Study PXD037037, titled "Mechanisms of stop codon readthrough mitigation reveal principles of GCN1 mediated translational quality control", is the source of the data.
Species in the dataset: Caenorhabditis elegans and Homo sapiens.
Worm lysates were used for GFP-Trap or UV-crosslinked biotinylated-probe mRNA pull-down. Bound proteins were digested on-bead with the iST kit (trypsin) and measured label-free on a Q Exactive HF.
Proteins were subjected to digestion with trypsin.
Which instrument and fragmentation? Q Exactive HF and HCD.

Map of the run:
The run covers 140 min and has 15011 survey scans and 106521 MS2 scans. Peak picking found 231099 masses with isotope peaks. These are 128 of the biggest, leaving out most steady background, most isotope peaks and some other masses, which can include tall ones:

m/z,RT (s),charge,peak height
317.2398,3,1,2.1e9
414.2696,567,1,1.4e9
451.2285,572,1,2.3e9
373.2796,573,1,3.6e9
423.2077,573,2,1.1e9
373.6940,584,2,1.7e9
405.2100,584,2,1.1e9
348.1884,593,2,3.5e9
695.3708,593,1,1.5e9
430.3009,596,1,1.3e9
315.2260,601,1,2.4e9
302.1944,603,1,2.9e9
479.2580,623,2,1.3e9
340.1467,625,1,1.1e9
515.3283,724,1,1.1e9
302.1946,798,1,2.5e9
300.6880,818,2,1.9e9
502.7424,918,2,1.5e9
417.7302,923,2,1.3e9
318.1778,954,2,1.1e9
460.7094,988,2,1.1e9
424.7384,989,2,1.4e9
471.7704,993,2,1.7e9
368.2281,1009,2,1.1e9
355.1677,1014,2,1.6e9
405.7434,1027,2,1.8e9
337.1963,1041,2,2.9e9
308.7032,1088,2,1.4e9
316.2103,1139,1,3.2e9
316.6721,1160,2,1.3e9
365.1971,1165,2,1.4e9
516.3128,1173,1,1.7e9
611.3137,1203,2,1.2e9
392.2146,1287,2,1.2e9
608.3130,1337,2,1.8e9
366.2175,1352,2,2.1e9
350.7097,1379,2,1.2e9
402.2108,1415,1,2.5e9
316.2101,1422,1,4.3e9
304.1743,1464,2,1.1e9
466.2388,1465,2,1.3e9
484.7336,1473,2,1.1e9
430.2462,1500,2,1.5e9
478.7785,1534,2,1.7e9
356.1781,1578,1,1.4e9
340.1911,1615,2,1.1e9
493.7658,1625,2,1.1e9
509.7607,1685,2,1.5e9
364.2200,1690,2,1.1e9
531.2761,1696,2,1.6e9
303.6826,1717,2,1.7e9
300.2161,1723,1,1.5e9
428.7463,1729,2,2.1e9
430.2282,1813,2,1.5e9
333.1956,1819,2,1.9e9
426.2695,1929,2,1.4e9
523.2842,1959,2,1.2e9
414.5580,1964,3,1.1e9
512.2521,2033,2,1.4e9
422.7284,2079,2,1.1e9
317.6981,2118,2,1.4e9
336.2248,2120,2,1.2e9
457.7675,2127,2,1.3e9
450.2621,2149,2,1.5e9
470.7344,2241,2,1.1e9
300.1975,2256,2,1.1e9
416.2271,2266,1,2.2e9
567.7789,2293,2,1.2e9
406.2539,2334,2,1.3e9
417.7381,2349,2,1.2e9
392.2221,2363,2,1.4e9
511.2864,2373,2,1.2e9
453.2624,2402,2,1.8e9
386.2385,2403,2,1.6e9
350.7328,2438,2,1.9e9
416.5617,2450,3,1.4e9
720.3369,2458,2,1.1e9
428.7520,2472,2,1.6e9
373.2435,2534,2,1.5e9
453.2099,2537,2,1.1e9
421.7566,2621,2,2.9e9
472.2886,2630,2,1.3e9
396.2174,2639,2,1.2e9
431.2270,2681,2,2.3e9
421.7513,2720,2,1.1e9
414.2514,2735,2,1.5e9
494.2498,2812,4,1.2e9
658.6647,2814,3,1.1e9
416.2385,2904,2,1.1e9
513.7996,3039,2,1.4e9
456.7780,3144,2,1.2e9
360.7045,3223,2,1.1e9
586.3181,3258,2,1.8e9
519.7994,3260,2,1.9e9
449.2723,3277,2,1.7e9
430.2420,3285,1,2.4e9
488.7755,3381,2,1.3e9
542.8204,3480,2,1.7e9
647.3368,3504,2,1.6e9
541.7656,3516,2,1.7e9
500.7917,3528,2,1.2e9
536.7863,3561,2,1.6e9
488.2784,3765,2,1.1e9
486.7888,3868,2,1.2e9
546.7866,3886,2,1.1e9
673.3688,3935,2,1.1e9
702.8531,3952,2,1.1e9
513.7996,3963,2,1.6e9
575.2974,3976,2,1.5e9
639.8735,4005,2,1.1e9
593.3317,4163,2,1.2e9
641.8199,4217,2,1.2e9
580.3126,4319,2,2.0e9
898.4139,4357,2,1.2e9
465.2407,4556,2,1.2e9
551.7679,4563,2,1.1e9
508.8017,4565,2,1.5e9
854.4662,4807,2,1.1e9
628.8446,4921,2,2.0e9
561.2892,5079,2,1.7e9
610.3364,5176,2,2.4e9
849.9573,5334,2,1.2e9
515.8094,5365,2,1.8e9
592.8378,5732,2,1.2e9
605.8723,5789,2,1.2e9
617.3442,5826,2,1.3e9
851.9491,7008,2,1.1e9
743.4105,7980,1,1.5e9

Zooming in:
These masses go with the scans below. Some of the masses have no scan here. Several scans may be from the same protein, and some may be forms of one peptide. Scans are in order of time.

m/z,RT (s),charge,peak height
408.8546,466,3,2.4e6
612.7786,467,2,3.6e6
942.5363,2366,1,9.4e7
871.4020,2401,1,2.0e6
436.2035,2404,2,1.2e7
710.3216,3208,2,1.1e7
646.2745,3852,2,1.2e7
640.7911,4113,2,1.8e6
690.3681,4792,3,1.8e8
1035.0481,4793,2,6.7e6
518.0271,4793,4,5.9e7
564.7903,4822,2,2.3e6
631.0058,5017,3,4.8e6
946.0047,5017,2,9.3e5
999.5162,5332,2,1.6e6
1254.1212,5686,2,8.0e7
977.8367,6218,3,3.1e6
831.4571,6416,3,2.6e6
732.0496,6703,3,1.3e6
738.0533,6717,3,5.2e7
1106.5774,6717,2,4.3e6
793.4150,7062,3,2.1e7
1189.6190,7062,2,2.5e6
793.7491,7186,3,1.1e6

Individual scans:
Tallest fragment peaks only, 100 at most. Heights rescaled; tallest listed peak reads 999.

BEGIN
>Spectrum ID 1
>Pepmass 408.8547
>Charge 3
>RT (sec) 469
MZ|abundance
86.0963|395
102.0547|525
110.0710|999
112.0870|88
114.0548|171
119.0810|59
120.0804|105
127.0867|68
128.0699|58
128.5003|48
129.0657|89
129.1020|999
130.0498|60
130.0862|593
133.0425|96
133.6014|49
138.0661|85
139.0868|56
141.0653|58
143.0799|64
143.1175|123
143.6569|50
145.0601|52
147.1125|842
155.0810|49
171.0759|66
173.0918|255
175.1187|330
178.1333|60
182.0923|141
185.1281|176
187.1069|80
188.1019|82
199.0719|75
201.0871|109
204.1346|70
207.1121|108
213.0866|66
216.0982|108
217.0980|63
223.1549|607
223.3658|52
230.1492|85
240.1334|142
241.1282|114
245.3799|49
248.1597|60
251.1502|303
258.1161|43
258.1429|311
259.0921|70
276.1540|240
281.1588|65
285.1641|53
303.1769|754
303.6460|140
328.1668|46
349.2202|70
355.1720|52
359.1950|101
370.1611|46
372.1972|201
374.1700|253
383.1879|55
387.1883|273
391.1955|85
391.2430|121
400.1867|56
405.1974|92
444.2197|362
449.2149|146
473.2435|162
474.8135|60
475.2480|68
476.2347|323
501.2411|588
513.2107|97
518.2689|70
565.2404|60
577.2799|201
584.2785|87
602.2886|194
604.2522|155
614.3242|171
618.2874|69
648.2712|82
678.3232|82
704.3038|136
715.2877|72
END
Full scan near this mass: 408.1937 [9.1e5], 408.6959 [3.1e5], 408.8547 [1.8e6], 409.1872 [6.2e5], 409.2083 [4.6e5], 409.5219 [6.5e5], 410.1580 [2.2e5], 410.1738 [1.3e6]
Peak assignments:
102.0547,immonium E
112.0870,immonium R-NH3
129.1020,y1-H2O
130.0862,y1-NH3
147.1125,y1
241.1282,b2-NH3
258.1429,y2-H2O
276.1540,y2
355.1720,b3-NH3
372.1972,b3
387.1883,y3-H2O
405.1974,y3
473.2435,a4
476.2347,y4
501.2411,b4
577.2799,y5
584.2785,b5-CH4SO
648.2712,b5
Best match: TRNEM[+15.9949]TAEEK
Certainty: 99%

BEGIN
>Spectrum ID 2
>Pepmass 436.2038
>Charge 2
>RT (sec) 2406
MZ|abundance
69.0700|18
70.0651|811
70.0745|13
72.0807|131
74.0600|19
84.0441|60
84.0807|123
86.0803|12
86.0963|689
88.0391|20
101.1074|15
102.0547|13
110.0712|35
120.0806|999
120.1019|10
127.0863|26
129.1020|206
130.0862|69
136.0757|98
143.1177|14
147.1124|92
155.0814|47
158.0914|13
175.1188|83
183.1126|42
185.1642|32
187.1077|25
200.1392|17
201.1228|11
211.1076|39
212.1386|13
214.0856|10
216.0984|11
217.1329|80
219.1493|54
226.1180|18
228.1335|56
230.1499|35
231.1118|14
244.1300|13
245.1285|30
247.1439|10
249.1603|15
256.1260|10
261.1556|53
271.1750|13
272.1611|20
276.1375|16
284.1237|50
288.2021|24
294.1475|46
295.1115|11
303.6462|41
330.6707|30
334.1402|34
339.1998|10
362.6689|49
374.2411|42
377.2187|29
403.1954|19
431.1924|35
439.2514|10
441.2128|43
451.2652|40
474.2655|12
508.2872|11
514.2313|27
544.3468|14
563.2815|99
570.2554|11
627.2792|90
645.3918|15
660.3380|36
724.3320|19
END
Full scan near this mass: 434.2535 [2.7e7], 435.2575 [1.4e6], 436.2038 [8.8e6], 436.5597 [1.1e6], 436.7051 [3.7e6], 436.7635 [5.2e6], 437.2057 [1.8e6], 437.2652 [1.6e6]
Peak assignments:
70.0651,immonium P
84.0441,immonium E-H2O
84.0807,immonium K-NH3
101.1074,immonium K
102.0547,immonium E
120.0806,immonium F
127.0863,int. PG-CO
129.1020,y1-H2O
130.0862,y1-NH3
147.1124,y1
155.0814,int. PG
217.1329,a2
230.1499,y2-CH4SO
245.1285,b2
276.1375,y2-H2O
284.1237,int. PGE
294.1475,y2
295.1115,int. FM[+15.9949]
330.6707,y6-CH4SO 2+
334.1402,int. GEF
362.6689,y6 2+
377.2187,y3-CH4SO
403.1954,a4
431.1924,b4
441.2128,y3
563.2815,y5-CH4SO
570.2554,y4
627.2792,y5
660.3380,y6-CH4SO
724.3320,y6
Best match: FPGEFM[+15.9949]K
Certainty: 99%

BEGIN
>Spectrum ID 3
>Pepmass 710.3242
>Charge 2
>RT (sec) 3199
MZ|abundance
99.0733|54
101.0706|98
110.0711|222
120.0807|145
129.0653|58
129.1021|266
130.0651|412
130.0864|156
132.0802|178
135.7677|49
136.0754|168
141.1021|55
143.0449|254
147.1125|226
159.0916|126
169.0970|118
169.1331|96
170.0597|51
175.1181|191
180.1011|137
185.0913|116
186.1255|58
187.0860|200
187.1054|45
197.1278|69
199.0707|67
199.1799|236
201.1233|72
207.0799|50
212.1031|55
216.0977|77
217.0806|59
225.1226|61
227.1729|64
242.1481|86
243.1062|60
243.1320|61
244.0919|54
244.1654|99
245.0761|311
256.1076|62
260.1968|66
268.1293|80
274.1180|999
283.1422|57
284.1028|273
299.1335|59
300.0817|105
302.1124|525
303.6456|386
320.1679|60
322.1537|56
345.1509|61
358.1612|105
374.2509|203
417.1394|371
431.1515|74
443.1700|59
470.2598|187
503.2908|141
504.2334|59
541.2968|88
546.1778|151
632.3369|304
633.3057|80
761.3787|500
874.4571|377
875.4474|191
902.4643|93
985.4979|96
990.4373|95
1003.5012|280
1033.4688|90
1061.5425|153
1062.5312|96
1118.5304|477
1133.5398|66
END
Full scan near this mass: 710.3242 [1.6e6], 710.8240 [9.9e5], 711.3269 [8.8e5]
Peak assignments:
129.1021,y1-H2O
130.0864,y1-NH3
147.1125,y1
159.0916,immonium W
217.0806,int. DE-CO
225.1226,int. EL-H2O
243.1320,int. EL
245.0761,int. DE
274.1180,a2
284.1028,b2-H2O
302.1124,b2
358.1612,int. DEL
374.2509,y3
417.1394,b3
431.1515,int. WDE
503.2908,y4
546.1778,b4
632.3369,y5
761.3787,y6
874.4571,y7
985.4979,y8-H2O
1003.5012,y8
1118.5304,y9
Best match: DWDELEEEARK
Certainty: 99%

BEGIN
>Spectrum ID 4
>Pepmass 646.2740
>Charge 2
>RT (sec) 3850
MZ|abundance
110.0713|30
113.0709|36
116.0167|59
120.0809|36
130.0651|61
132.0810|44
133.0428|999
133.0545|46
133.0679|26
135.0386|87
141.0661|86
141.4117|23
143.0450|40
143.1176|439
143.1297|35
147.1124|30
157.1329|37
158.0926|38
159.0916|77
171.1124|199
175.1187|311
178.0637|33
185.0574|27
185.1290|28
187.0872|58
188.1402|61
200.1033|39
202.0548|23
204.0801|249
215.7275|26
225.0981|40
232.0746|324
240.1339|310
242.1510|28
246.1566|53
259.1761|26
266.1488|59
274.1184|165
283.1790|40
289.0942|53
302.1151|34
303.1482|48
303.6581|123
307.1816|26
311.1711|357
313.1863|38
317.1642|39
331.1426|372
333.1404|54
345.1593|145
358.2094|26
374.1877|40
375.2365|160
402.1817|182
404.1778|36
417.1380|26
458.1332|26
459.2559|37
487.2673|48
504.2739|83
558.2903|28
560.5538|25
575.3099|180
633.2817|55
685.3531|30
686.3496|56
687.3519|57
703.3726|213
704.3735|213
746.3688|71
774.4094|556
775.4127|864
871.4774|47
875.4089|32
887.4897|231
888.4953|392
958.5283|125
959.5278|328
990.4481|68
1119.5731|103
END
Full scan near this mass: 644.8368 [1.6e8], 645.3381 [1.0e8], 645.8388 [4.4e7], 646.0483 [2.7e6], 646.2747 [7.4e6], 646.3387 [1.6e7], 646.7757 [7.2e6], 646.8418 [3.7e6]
Relative to scan 3, this peptide measures about 128.10 Da lighter. The peaks in common include scan 3's b2 and b3. Moved by the same mass: that scan's y3 to 246.1566 (y2 here), y6 to 633.2817 (y5 here), y7 to 746.3688 (y6 here), y8 to 875.4089 (y7 here), y9 to 990.4481 (y8 here).
Peak assignments:
158.0926,y1-NH3
159.0916,immonium W
175.1187,y1
246.1566,y2
274.1184,a2
302.1151,b2
417.1380,b3
633.2817,y5
746.3688,y6
875.4089,y7
990.4481,y8
Best match: DWDELEEEAR
Certainty: 90%
Probable second peptide in the scan: GLC[+57.0215]AIAQAESLR [z=2] - b2 171.1124, b3 331.1426, y3 375.2365, b4 402.1817, y4 504.2739, y6 703.3726, y7 774.4094, y8 887.4897, y9 958.5283

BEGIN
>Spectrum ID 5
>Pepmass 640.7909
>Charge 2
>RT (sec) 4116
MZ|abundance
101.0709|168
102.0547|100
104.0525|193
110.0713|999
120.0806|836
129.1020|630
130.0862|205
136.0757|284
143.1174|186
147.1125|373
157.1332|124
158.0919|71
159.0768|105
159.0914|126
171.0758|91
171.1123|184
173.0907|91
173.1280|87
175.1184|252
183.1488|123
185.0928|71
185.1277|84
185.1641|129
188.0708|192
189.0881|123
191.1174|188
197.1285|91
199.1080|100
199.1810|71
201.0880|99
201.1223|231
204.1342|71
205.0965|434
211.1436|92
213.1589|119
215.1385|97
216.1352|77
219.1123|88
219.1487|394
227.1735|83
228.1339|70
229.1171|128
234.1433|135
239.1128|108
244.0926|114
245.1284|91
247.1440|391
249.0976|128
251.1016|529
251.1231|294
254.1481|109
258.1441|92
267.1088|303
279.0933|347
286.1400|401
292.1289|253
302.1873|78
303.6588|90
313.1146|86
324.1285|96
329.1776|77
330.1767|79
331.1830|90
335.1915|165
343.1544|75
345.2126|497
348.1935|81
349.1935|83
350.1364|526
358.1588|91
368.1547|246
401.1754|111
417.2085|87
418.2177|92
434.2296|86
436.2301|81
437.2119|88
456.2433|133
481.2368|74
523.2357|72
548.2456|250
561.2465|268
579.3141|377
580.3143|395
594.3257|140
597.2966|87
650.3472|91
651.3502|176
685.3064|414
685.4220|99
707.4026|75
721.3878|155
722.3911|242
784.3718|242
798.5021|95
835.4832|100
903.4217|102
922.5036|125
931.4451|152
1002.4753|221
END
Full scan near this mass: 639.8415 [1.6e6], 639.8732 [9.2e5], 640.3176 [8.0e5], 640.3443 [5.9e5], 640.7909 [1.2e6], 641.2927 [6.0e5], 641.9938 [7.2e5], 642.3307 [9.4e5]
Peak assignments:
102.0547,immonium E
110.0713,immonium H
120.0806,immonium F
136.0757,immonium Y
158.0919,y1-NH3
175.1184,y1
251.1016,a2
279.0933,b2
343.1544,y5 2+
350.1364,b3
358.1588,b6-H2O 2+
401.1754,y3
548.2456,y4
685.3064,y5
784.3718,y6
931.4451,y7
1002.4753,y8
Best match: DYAFVHFED[-18.0106]R
Certainty: 75%
Next best: DYAFVHFE[-18.0106]DR (15%)
Too few site-determining ions to place the modification firmly.

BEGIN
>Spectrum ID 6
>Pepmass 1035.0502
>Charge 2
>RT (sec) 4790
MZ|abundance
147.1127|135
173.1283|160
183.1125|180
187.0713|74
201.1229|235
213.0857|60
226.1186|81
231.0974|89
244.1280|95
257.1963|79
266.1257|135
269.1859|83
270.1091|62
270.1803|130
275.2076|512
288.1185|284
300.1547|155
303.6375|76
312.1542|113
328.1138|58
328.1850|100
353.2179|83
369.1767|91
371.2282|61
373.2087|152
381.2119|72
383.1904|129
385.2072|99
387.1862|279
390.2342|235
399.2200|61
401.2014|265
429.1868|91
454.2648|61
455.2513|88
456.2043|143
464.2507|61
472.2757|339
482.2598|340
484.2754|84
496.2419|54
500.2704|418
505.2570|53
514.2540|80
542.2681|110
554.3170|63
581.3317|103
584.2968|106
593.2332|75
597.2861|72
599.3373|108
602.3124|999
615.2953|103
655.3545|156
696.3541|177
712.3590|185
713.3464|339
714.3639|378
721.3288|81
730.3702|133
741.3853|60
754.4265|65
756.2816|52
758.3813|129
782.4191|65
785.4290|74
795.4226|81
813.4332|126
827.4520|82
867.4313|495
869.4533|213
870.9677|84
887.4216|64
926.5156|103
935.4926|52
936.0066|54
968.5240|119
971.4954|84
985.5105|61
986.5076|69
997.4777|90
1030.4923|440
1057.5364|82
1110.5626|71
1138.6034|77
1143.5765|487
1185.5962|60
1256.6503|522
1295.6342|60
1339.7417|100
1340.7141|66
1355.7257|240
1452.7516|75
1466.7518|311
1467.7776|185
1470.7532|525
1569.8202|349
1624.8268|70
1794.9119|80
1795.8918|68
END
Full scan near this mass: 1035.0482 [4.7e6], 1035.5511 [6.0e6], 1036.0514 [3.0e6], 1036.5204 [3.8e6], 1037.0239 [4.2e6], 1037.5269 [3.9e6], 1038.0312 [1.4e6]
Peak assignments:
147.1127,y1
173.1283,a2
183.1125,b2-H2O
187.0713,int. EG
201.1229,b2
213.0857,int. PD
226.1186,int. QP
231.0974,int. TE
244.1280,int. DK
257.1963,y2-H2O
266.1257,int. HQ
270.1091,int. TEG-H2O
270.1803,int. GLV
275.2076,y2
288.1185,int. TEG
300.1547,int. EGL
312.1542,b3-H2O
328.1138,int. PDD
328.1850,int. LVD
369.1767,b4-H2O
373.2087,y3-NH3
385.2072,int. GLVD
387.1862,b4
390.2342,y3
399.2200,int. EGLV
401.2014,int. TEGL
429.1868,int. YHQ
456.2043,int. PDDK
472.2757,a5
482.2598,b5-H2O
500.2704,b5
505.2570,y4
542.2681,int. LYHQ
581.3317,b6-H2O
584.2968,y5-H2O
599.3373,b6
602.3124,y5
696.3541,b7-H2O
712.3590,y6-H2O
713.3464,y6-NH3
714.3639,b7
730.3702,y6
795.4226,b8-H2O
813.4332,b8
867.4313,y7
926.5156,b9
985.5105,y17 2+
1030.4923,y8
1143.5765,y9
1256.6503,y10
1355.7257,y11
1452.7516,y12-H2O
1467.7776,b13
1470.7532,y12
1569.8202,y13
Best match: VTEGLVDVILYHQPDDKK
Certainty: 99%

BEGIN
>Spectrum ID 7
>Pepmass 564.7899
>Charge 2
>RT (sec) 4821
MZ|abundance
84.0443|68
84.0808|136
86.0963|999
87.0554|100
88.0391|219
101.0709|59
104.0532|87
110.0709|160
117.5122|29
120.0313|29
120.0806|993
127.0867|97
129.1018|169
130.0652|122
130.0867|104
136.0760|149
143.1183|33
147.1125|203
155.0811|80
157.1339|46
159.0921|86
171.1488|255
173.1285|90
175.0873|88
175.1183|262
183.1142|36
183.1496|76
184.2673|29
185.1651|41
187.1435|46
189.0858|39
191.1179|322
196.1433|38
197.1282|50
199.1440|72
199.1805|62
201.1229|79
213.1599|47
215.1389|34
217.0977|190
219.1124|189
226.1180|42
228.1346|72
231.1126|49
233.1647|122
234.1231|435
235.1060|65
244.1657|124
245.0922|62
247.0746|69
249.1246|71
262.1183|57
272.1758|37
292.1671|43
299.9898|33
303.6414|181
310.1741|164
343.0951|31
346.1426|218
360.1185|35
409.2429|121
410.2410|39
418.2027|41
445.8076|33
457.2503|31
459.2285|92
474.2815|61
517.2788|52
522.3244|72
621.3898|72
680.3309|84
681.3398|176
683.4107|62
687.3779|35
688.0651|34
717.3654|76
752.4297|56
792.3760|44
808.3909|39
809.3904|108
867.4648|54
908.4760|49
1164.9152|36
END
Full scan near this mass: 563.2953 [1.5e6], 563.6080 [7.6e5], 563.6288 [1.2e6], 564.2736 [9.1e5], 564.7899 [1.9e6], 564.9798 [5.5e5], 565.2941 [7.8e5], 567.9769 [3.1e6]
Peak assignments:
84.0808,immonium K-NH3
86.0963,immonium L/I
87.0554,a1
88.0391,immonium D
104.0532,immonium M
120.0806,immonium F
129.1018,y1-H2O
130.0867,y1-NH3
136.0760,immonium Y
147.1125,y1
185.1651,int. VI-CO
213.1599,int. VI
234.1231,a2
245.0922,b2-NH3
247.0746,int. DM
262.1183,b2
310.1741,y2
346.1426,int. DMV
360.1185,b3-NH3
409.2429,y3
459.2285,int. DMVI
522.3244,y4
621.3898,y5
752.4297,y6
867.4648,y7
Best match: NFDMVIVYK
Certainty: 99%

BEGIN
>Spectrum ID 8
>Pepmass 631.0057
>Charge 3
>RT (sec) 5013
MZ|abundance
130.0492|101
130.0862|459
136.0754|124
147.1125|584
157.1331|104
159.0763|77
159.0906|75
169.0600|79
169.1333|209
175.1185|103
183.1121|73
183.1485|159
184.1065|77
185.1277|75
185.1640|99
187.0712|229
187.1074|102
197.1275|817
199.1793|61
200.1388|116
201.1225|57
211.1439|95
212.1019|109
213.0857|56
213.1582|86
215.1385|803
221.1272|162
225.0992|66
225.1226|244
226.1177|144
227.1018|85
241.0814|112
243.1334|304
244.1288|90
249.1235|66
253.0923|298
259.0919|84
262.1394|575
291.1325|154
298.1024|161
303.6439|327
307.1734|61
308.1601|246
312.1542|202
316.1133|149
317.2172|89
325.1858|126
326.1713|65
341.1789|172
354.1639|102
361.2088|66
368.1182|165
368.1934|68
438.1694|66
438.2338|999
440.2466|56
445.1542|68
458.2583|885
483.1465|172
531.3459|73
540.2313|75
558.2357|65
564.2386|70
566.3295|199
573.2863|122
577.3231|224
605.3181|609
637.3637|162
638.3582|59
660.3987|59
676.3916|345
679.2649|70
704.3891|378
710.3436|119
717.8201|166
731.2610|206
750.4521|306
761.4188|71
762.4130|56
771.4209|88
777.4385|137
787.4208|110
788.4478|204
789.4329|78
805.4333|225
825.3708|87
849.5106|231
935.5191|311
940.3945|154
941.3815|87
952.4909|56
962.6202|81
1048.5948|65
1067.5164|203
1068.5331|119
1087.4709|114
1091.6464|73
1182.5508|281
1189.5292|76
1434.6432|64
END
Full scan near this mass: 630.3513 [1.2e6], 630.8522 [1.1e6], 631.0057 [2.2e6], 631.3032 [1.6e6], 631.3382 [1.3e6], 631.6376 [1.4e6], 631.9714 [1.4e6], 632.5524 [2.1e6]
Peak assignments:
130.0862,y1-NH3
147.1125,y1
215.1385,a2
225.1226,b2-H2O
226.1177,y2-H2O
227.1018,y2-NH3
243.1334,b2
244.1288,y2
298.1024,int. EGE-H2O
316.1133,int. EGE
341.1789,y3
354.1639,b3-H2O
438.2338,y4
445.1542,int. EGEE
540.2313,b5-H2O
558.2357,b5
566.3295,y5
637.3637,y6
750.4521,y7
849.5106,y8
1091.6464,y10
Best match: EIEGEEIEIVLAKPPD[-18.0106]K
Certainty: 90%

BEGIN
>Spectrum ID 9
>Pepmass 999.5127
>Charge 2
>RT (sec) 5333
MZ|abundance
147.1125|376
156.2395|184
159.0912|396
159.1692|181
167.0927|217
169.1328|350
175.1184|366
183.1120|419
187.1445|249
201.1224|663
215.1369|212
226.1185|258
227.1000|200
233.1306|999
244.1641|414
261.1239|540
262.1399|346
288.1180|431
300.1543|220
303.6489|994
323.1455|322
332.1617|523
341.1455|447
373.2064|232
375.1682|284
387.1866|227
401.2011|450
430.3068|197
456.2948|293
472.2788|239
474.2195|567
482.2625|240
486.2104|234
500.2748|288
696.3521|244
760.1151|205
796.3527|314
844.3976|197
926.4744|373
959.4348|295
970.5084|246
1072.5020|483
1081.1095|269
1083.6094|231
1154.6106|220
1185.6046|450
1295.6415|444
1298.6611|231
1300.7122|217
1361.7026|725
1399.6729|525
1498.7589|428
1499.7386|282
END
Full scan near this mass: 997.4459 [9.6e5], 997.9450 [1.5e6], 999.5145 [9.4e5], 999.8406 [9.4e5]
Relative to scan 6, the neutral mass is about 71.07 Da lighter. Shared peaks include scan 6's b2, b4, b5 and y1. Shifted by that mass: that scan's y7 to 796.3527 (y6 here), y8 to 959.4348 (y7 here), y9 to 1072.5020 (y8 here), y12 to 1399.6729 (y11 here), y13 to 1498.7589 (y12 here).
Peak assignments:
147.1125,y1
183.1120,b2-H2O
201.1224,b2
262.1399,y2
288.1180,int. TEG
300.1543,int. EGL
341.1455,int. QPD
387.1866,b4
401.2011,int. TEGL
472.2788,a5
474.2195,y4
482.2625,b5-H2O
486.2104,int. YH[+57.0215]Q
500.2748,b5
696.3521,b7-H2O
796.3527,y6
926.4744,b16 2+
959.4348,y7
1072.5020,y8
1185.6046,y9
1399.6729,y11
1498.7589,y12
Best match: VTEGLVDVILYH[+57.0215]QPDDK
Certainty: 75%

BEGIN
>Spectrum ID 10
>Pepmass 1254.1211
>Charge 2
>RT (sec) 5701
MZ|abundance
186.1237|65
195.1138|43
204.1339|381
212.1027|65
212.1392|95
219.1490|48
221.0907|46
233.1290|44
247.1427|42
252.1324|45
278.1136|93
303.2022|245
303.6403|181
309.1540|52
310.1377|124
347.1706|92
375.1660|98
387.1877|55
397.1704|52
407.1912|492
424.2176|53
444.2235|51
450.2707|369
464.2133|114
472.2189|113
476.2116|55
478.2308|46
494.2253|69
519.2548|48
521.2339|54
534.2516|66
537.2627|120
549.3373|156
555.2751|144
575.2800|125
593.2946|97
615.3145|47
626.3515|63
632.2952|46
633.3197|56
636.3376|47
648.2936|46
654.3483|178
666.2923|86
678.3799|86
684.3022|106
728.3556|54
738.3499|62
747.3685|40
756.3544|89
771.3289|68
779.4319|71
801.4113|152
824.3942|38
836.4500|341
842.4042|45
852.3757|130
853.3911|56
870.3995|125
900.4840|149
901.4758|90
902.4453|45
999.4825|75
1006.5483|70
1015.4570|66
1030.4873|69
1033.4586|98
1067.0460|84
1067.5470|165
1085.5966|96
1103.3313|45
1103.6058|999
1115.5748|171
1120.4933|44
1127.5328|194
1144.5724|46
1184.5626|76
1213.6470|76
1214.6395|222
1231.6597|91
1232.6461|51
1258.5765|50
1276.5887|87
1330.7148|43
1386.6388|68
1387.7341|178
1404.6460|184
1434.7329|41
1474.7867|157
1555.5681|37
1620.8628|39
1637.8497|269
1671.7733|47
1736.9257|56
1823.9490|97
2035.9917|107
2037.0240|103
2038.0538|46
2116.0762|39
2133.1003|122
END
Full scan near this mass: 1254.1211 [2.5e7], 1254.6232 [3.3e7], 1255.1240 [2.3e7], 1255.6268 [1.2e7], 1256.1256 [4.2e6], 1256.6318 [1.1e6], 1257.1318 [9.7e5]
Peak assignments:
186.1237,y2-H2O
195.1138,int. PP
204.1339,y2
212.1027,int. GGP
219.1490,int. VF-CO
221.0907,b2
247.1427,int. VF
252.1324,int. GPP
278.1136,b3
303.2022,y3
309.1540,int. GGPP
310.1377,int. PPD
347.1706,a4
375.1660,b4
387.1877,int. GTEV
397.1704,int. PPDS
407.1912,int. PPPD
444.2235,a5
450.2707,y4
472.2189,b5
494.2253,int. PPPDS
549.3373,y5
555.2751,int. PGIGTE
593.2946,int. PPPDSV
666.2923,b7-H2O
678.3799,y6
684.3022,b7
771.3289,b8
779.4319,y7
836.4500,y8
842.4042,a9
870.3995,b9
1006.5483,y10
1015.4570,b10-H2O
1033.4586,b10
1067.0460,y21 2+
1067.5470,y21 2+ M+1
1085.5966,y11-H2O
1103.6058,y11
1115.5748,y22 2+
1120.4933,b11
1213.6470,y12-H2O
1214.6395,y12-NH3
1231.6597,y12
1258.5765,b13-H2O
1276.5887,b13
1386.6388,b14-H2O
1404.6460,b14
1474.7867,y15
1637.8497,y16
1736.9257,y17
1823.9490,y18
2116.0762,y21-NH3
2133.1003,y21
Best match: YGGPPPDSVYSGVQPGIGTEVFVGK
Certainty: 99%

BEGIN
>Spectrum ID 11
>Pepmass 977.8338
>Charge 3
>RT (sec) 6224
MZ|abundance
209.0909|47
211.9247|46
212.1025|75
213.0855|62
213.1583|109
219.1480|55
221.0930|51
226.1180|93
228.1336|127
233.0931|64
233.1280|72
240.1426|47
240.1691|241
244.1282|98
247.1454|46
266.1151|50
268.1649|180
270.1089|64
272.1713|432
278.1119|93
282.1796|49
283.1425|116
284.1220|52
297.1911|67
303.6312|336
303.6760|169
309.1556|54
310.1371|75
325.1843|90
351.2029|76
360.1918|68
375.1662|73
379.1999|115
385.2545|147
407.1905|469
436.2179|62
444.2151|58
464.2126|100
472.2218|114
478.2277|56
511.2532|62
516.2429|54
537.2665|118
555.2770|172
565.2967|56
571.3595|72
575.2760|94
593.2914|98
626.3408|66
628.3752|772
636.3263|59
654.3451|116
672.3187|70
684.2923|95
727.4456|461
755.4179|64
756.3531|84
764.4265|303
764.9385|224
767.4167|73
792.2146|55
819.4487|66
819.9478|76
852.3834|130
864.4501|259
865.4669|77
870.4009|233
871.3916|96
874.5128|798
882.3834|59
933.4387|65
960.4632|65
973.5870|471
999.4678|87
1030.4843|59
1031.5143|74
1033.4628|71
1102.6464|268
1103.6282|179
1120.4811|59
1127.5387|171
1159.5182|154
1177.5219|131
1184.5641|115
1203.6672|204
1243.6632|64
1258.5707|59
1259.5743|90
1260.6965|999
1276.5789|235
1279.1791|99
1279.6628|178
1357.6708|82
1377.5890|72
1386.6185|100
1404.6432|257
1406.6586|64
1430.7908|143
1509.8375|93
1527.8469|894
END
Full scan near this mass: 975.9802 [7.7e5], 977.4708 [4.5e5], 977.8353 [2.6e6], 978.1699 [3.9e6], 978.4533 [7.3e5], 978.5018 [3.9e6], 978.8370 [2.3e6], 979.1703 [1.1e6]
Relative to scan 10, the neutral mass is about 424.25 Da heavier. Shared peaks include scan 10's b4, b5, b7, b9, b10, b11, b13 and b14. Moved by the same mass: scan 10's y2 to 628.3752 (y5 here), y3 to 727.4456 (y6 here), y4 to 874.5128 (y7 here), y5 to 973.5870 (y8 here), y6 to 1102.6464 (y9 here).
Peak assignments:
212.1025,int. GGP
213.0855,int. PD
219.1480,int. VF-CO
221.0930,b2
226.1180,int. QP
228.1336,int. VQ
244.1282,int. GK[+58.0055]
247.1454,int. VF
268.1649,int. PGI
272.1713,y2
278.1119,b3
283.1425,int. QPG
309.1556,int. GGPP
310.1371,int. PPD
325.1843,int. VQP
375.1662,b4
385.2545,y3
407.1905,int. PPPD
472.2218,b5
555.2770,int. PGIGTE
571.3595,y4
593.2914,int. PPPDSV
628.3752,y5
684.2923,b7
727.4456,y6
755.4179,y14-H2O 2+
764.4265,y14 2+
819.4487,y15-H2O 2+
819.9478,y15-NH3 2+
852.3834,b9-H2O
870.4009,b9
874.5128,y7
973.5870,y8
1033.4628,b10
1102.6464,y9
1120.4811,b11
1159.5182,b12-H2O
1177.5219,b12
1203.6672,y10
1243.6632,y11-NH3
1258.5707,b13-H2O
1259.5743,b13-H2O M+1
1260.6965,y11
1276.5789,b13
1279.1791,y24 2+
1386.6185,b14-H2O
1404.6432,b14
1430.7908,y13
1509.8375,y14-H2O
1527.8469,y14
Best match: YGGPPPDSVYSGVQPGIGTEVFVGK[+58.0055]IPR
Certainty: 75%

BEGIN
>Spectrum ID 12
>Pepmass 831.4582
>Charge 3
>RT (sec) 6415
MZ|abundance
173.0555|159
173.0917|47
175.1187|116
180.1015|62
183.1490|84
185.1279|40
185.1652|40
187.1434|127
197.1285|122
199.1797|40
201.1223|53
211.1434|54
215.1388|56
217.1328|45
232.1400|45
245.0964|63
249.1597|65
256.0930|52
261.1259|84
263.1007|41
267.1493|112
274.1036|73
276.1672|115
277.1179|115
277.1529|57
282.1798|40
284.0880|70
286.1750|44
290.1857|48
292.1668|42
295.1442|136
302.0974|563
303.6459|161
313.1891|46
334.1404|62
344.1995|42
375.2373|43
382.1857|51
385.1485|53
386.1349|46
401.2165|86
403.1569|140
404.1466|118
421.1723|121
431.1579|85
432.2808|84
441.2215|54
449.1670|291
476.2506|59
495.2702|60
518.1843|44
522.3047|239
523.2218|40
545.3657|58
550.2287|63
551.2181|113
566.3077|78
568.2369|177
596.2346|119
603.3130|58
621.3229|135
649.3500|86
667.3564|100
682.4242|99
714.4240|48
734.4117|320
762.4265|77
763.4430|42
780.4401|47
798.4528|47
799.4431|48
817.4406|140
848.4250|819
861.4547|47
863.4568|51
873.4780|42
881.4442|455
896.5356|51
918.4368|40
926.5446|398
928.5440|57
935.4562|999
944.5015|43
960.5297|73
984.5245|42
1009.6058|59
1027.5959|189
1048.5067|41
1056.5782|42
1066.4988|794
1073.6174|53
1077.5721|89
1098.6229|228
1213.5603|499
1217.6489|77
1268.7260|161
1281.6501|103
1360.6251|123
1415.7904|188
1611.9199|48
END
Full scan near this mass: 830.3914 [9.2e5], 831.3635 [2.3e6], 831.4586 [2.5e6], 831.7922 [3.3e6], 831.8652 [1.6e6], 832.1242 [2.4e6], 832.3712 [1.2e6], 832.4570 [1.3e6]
Peak assignments:
286.1750,int. IAT
292.1668,b2
382.1857,int. PFH
401.2165,int. PVFG
432.2808,y4
441.2215,b7 2+
495.2702,int. PFHI
545.3657,y5
566.3077,int. PFHIA
603.3130,b5-H2O
621.3229,b5
667.3564,int. PFHIAT
682.4242,y6
734.4117,b6
817.4406,b7-CH4SO
881.4442,b7
926.5446,y8
1027.5959,y9
1077.5721,b9
1098.6229,y10
1217.6489,b11-CH4SO
1268.7260,y12
1281.6501,b11
1415.7904,y13
1611.9199,y15
Best match: KYETVIM[+15.9949]PVFGIATPFHIATIK
Certainty: 99%

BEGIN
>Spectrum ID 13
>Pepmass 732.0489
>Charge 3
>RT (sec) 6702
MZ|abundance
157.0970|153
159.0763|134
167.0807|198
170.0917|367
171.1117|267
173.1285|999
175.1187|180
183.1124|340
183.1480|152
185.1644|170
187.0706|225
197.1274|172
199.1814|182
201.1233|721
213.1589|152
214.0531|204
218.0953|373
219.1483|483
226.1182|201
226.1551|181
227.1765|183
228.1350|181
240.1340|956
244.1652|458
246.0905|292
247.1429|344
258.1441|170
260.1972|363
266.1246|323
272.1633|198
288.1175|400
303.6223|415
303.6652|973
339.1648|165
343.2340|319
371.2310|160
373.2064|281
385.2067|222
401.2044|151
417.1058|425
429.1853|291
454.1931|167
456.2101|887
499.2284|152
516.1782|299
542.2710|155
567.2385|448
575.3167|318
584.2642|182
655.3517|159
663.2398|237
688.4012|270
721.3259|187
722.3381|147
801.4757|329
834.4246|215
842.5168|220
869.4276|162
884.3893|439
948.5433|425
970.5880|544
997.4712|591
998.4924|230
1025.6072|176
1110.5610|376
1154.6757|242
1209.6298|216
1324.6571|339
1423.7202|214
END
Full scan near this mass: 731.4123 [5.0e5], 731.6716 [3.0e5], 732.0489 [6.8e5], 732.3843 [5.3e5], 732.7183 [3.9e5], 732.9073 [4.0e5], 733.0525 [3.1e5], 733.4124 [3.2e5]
Peak assignments:
173.1285,a2
183.1124,b2-H2O
201.1233,b2
226.1182,y2-H2O
240.1340,b3-H2O
258.1441,b3
288.1175,int. TEG
343.2340,a4
371.2310,b4
373.2064,int. TGLT
385.2067,int. GLVD
401.2044,int. GLTE
429.1853,int. YHQ
456.2101,y4
542.2710,int. LYHQ
567.2385,y5-NH3
584.2642,y5
721.3259,y6
884.3893,y7
997.4712,y8
1110.5610,y9
1209.6298,y10
1324.6571,y11
1423.7202,y12
Best match: VTGLTEGLVDVILYHQPDD[-18.0106]K
Certainty: 75%
Next best: VTGLTEGLVDVILYHQPD[-18.0106]DK (15%)
Too few site-determining ions to place the modification firmly.

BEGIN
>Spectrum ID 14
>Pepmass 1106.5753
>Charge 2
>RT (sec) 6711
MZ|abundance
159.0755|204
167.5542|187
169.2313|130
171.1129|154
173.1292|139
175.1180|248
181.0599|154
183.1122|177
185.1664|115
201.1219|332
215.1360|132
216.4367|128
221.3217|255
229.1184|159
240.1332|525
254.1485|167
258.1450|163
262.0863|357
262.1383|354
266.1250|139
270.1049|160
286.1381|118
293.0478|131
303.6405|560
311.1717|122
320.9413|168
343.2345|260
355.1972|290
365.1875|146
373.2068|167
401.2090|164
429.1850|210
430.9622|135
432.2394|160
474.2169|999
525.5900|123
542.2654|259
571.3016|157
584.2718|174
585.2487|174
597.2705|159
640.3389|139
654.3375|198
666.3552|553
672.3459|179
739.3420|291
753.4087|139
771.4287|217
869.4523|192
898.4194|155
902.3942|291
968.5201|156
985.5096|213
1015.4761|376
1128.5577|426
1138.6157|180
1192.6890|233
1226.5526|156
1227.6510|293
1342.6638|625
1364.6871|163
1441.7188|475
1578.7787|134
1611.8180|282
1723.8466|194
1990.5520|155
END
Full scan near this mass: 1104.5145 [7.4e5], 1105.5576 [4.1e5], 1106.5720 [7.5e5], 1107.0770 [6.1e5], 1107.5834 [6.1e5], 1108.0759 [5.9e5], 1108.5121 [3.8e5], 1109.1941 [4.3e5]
Peak assignments:
159.0755,int. TG
171.1129,int. GL
173.1292,a2
183.1122,b2-H2O
201.1219,b2
215.1360,int. LT
240.1332,b3-H2O
258.1450,b3
262.1383,y2
266.1250,int. HQ
373.2068,int. TGLT
429.1850,int. YHQ
474.2169,y4
542.2654,int. LYHQ
584.2718,y5-H2O
585.2487,y5-NH3
640.3389,b7-H2O
739.3420,y6
753.4087,b8-H2O
771.4287,b8
902.3942,y7
985.5096,b10
1015.4761,y8
1128.5577,y9
1227.6510,y10
1342.6638,y11
1441.7188,y12
1611.8180,y14
1723.8466,y15-NH3
Best match: VTGLTEGLVDVILYHQPDDK
Certainty: 99%

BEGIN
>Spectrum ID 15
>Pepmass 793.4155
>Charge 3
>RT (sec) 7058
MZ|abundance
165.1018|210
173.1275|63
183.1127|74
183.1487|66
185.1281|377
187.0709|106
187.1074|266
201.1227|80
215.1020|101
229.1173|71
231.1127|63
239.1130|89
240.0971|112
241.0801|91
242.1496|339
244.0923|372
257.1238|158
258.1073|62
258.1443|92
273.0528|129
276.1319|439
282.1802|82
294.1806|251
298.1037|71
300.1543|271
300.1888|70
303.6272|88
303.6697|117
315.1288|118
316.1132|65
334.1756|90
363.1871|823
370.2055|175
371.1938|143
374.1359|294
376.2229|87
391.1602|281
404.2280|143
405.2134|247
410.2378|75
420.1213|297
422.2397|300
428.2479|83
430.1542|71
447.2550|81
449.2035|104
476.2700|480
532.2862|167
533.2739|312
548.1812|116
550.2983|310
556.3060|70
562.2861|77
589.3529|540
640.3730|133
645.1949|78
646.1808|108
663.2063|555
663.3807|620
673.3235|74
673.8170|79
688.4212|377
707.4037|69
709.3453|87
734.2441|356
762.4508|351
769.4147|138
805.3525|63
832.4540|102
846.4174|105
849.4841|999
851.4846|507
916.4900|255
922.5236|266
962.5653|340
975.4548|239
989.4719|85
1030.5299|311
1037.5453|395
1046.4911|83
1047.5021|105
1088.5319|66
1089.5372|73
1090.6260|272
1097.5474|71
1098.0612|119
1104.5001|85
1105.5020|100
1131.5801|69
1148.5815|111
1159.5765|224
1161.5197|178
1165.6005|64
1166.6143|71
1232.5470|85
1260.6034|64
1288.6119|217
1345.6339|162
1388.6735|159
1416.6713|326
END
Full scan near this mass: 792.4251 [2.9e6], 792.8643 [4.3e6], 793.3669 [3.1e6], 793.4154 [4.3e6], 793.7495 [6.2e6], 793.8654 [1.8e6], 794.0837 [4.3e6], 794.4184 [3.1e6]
Peak assignments:
185.1281,b2
240.0971,int. EGA-H2O
242.1496,int. GAL
258.1073,int. EGA
282.1802,int. LSV-H2O
294.1806,y2
298.1037,int. EEG-H2O
300.1543,b3
300.1888,int. LSV
316.1132,int. EEG
370.2055,int. LQQ
371.1938,b4
391.1602,int. EFN
404.2280,y3-H2O
405.2134,y3-NH3
422.2397,y3
428.2479,int. SVLQ
430.1542,int. NEEG
532.2862,y4-H2O
533.2739,y4-NH3
550.2983,y4
640.3730,b6
663.3807,y5
673.3235,b12 2+
762.4508,y6
769.4147,b7
832.4540,y7-NH3
849.4841,y7
916.4900,b8
962.5653,y8
1030.5299,b9
1090.6260,y10
1097.5474,y19 2+
1131.5801,a10
1159.5765,b10
1288.6119,b11
1345.6339,b12
1388.6735,a13
1416.6713,b13
Best match: AIDALREFNEEGALSVLQQFK
Certainty: 99%

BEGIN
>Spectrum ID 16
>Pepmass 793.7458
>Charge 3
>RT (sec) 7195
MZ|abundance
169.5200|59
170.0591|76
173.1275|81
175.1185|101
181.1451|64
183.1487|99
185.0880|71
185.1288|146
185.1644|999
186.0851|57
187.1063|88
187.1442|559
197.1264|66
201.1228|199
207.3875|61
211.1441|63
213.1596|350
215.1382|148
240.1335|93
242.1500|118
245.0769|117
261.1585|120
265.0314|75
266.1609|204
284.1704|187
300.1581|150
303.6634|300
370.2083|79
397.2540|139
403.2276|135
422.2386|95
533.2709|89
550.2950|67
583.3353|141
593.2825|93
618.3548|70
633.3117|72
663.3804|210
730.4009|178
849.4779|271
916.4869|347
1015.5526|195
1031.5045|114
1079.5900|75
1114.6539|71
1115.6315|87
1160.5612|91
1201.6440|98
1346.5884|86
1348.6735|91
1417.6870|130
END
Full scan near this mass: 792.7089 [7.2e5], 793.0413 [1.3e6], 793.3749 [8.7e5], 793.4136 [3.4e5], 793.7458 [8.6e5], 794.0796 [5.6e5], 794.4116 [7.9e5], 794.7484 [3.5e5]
Against scan 15, the neutral mass is about 0.99 Da heavier. Shared peaks include that scan's b2, b3, b8, y3, y4, y5 and y7. Moved by the same mass: that scan's b9 to 1031.5045, b10 to 1160.5612, b13 to 1417.6870.
Peak assignments:
185.1288,b2
242.1500,int. GAL
300.1581,b3
370.2083,int. LQQ
422.2386,y3
533.2709,y4-NH3
550.2950,y4
663.3804,y5
849.4779,y7
916.4869,b8
1031.5045,b9
1160.5612,b10
1201.6440,y11-H2O
1417.6870,b13
Best match: AIDALREFN[+0.9840]EEGALSVLQQFK
Certainty: 95%

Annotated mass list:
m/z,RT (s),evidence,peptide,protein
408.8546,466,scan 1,TRNEM[+15.9949]TAEEK,SUPT16H
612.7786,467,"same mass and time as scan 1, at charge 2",TRNEM[+15.9949]TAEEK,SUPT16H
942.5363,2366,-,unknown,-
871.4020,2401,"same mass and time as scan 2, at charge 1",FPGEFM[+15.9949]K,SUPT16H
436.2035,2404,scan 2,FPGEFM[+15.9949]K,SUPT16H
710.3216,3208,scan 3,DWDELEEEARK,SUPT16H
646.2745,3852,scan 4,DWDELEEEAR,SUPT16H
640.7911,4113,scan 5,DYAFVHFED[-18.0106]R (site uncertain),HNRNPR
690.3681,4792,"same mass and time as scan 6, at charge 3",VTEGLVDVILYHQPDDKK,HNRNPR
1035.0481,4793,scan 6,VTEGLVDVILYHQPDDKK,HNRNPR
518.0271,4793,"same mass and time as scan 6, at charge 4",VTEGLVDVILYHQPDDKK,HNRNPR
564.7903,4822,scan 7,NFDMVIVYK,SUPT16H
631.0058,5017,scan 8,EIEGEEIEIVLAKPPD[-18.0106]K,HNRNPR
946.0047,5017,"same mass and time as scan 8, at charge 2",EIEGEEIEIVLAKPPD[-18.0106]K,HNRNPR
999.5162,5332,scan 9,VTEGLVDVILYH[+57.0215]QPDDK (uncertain),"HNRNPR, if the peptide is right"
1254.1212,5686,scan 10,YGGPPPDSVYSGVQPGIGTEVFVGK,HNRNPR
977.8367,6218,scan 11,YGGPPPDSVYSGVQPGIGTEVFVGK[+58.0055]IPR (uncertain),"HNRNPR, if the peptide is right"
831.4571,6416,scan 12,KYETVIM[+15.9949]PVFGIATPFHIATIK,SUPT16H
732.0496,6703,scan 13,VTGLTEGLVDVILYHQPDD[-18.0106]K (site uncertain),a variant or close relative of HNRNPR
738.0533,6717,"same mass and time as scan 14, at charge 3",VTGLTEGLVDVILYHQPDDK,a variant or close relative of HNRNPR
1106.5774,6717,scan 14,VTGLTEGLVDVILYHQPDDK,a variant or close relative of HNRNPR
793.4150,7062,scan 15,AIDALREFNEEGALSVLQQFK,HNRNPR
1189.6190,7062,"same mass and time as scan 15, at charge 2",AIDALREFNEEGALSVLQQFK,HNRNPR
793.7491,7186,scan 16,AIDALREFN[+0.9840]EEGALSVLQQFK,HNRNPR

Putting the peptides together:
- Scans 1, 2, 3, 4, 7 and 12: 6 peptides of FACT complex subunit SPT16 (SUPT16H, Q9Y5B9, Homo sapiens). These scans cover residues 142-148, 464-473, 534-555, 854-862 and 989-999 of its 1047 residues.
- Scans 5, 6, 8, 10, 13, 14, 15 and 16: 6 peptides of Heterogeneous nuclear ribonucleoprotein R (HNRNPR, O43390, Homo sapiens) or of its close relatives. Scans 9 and 11 may belong here too.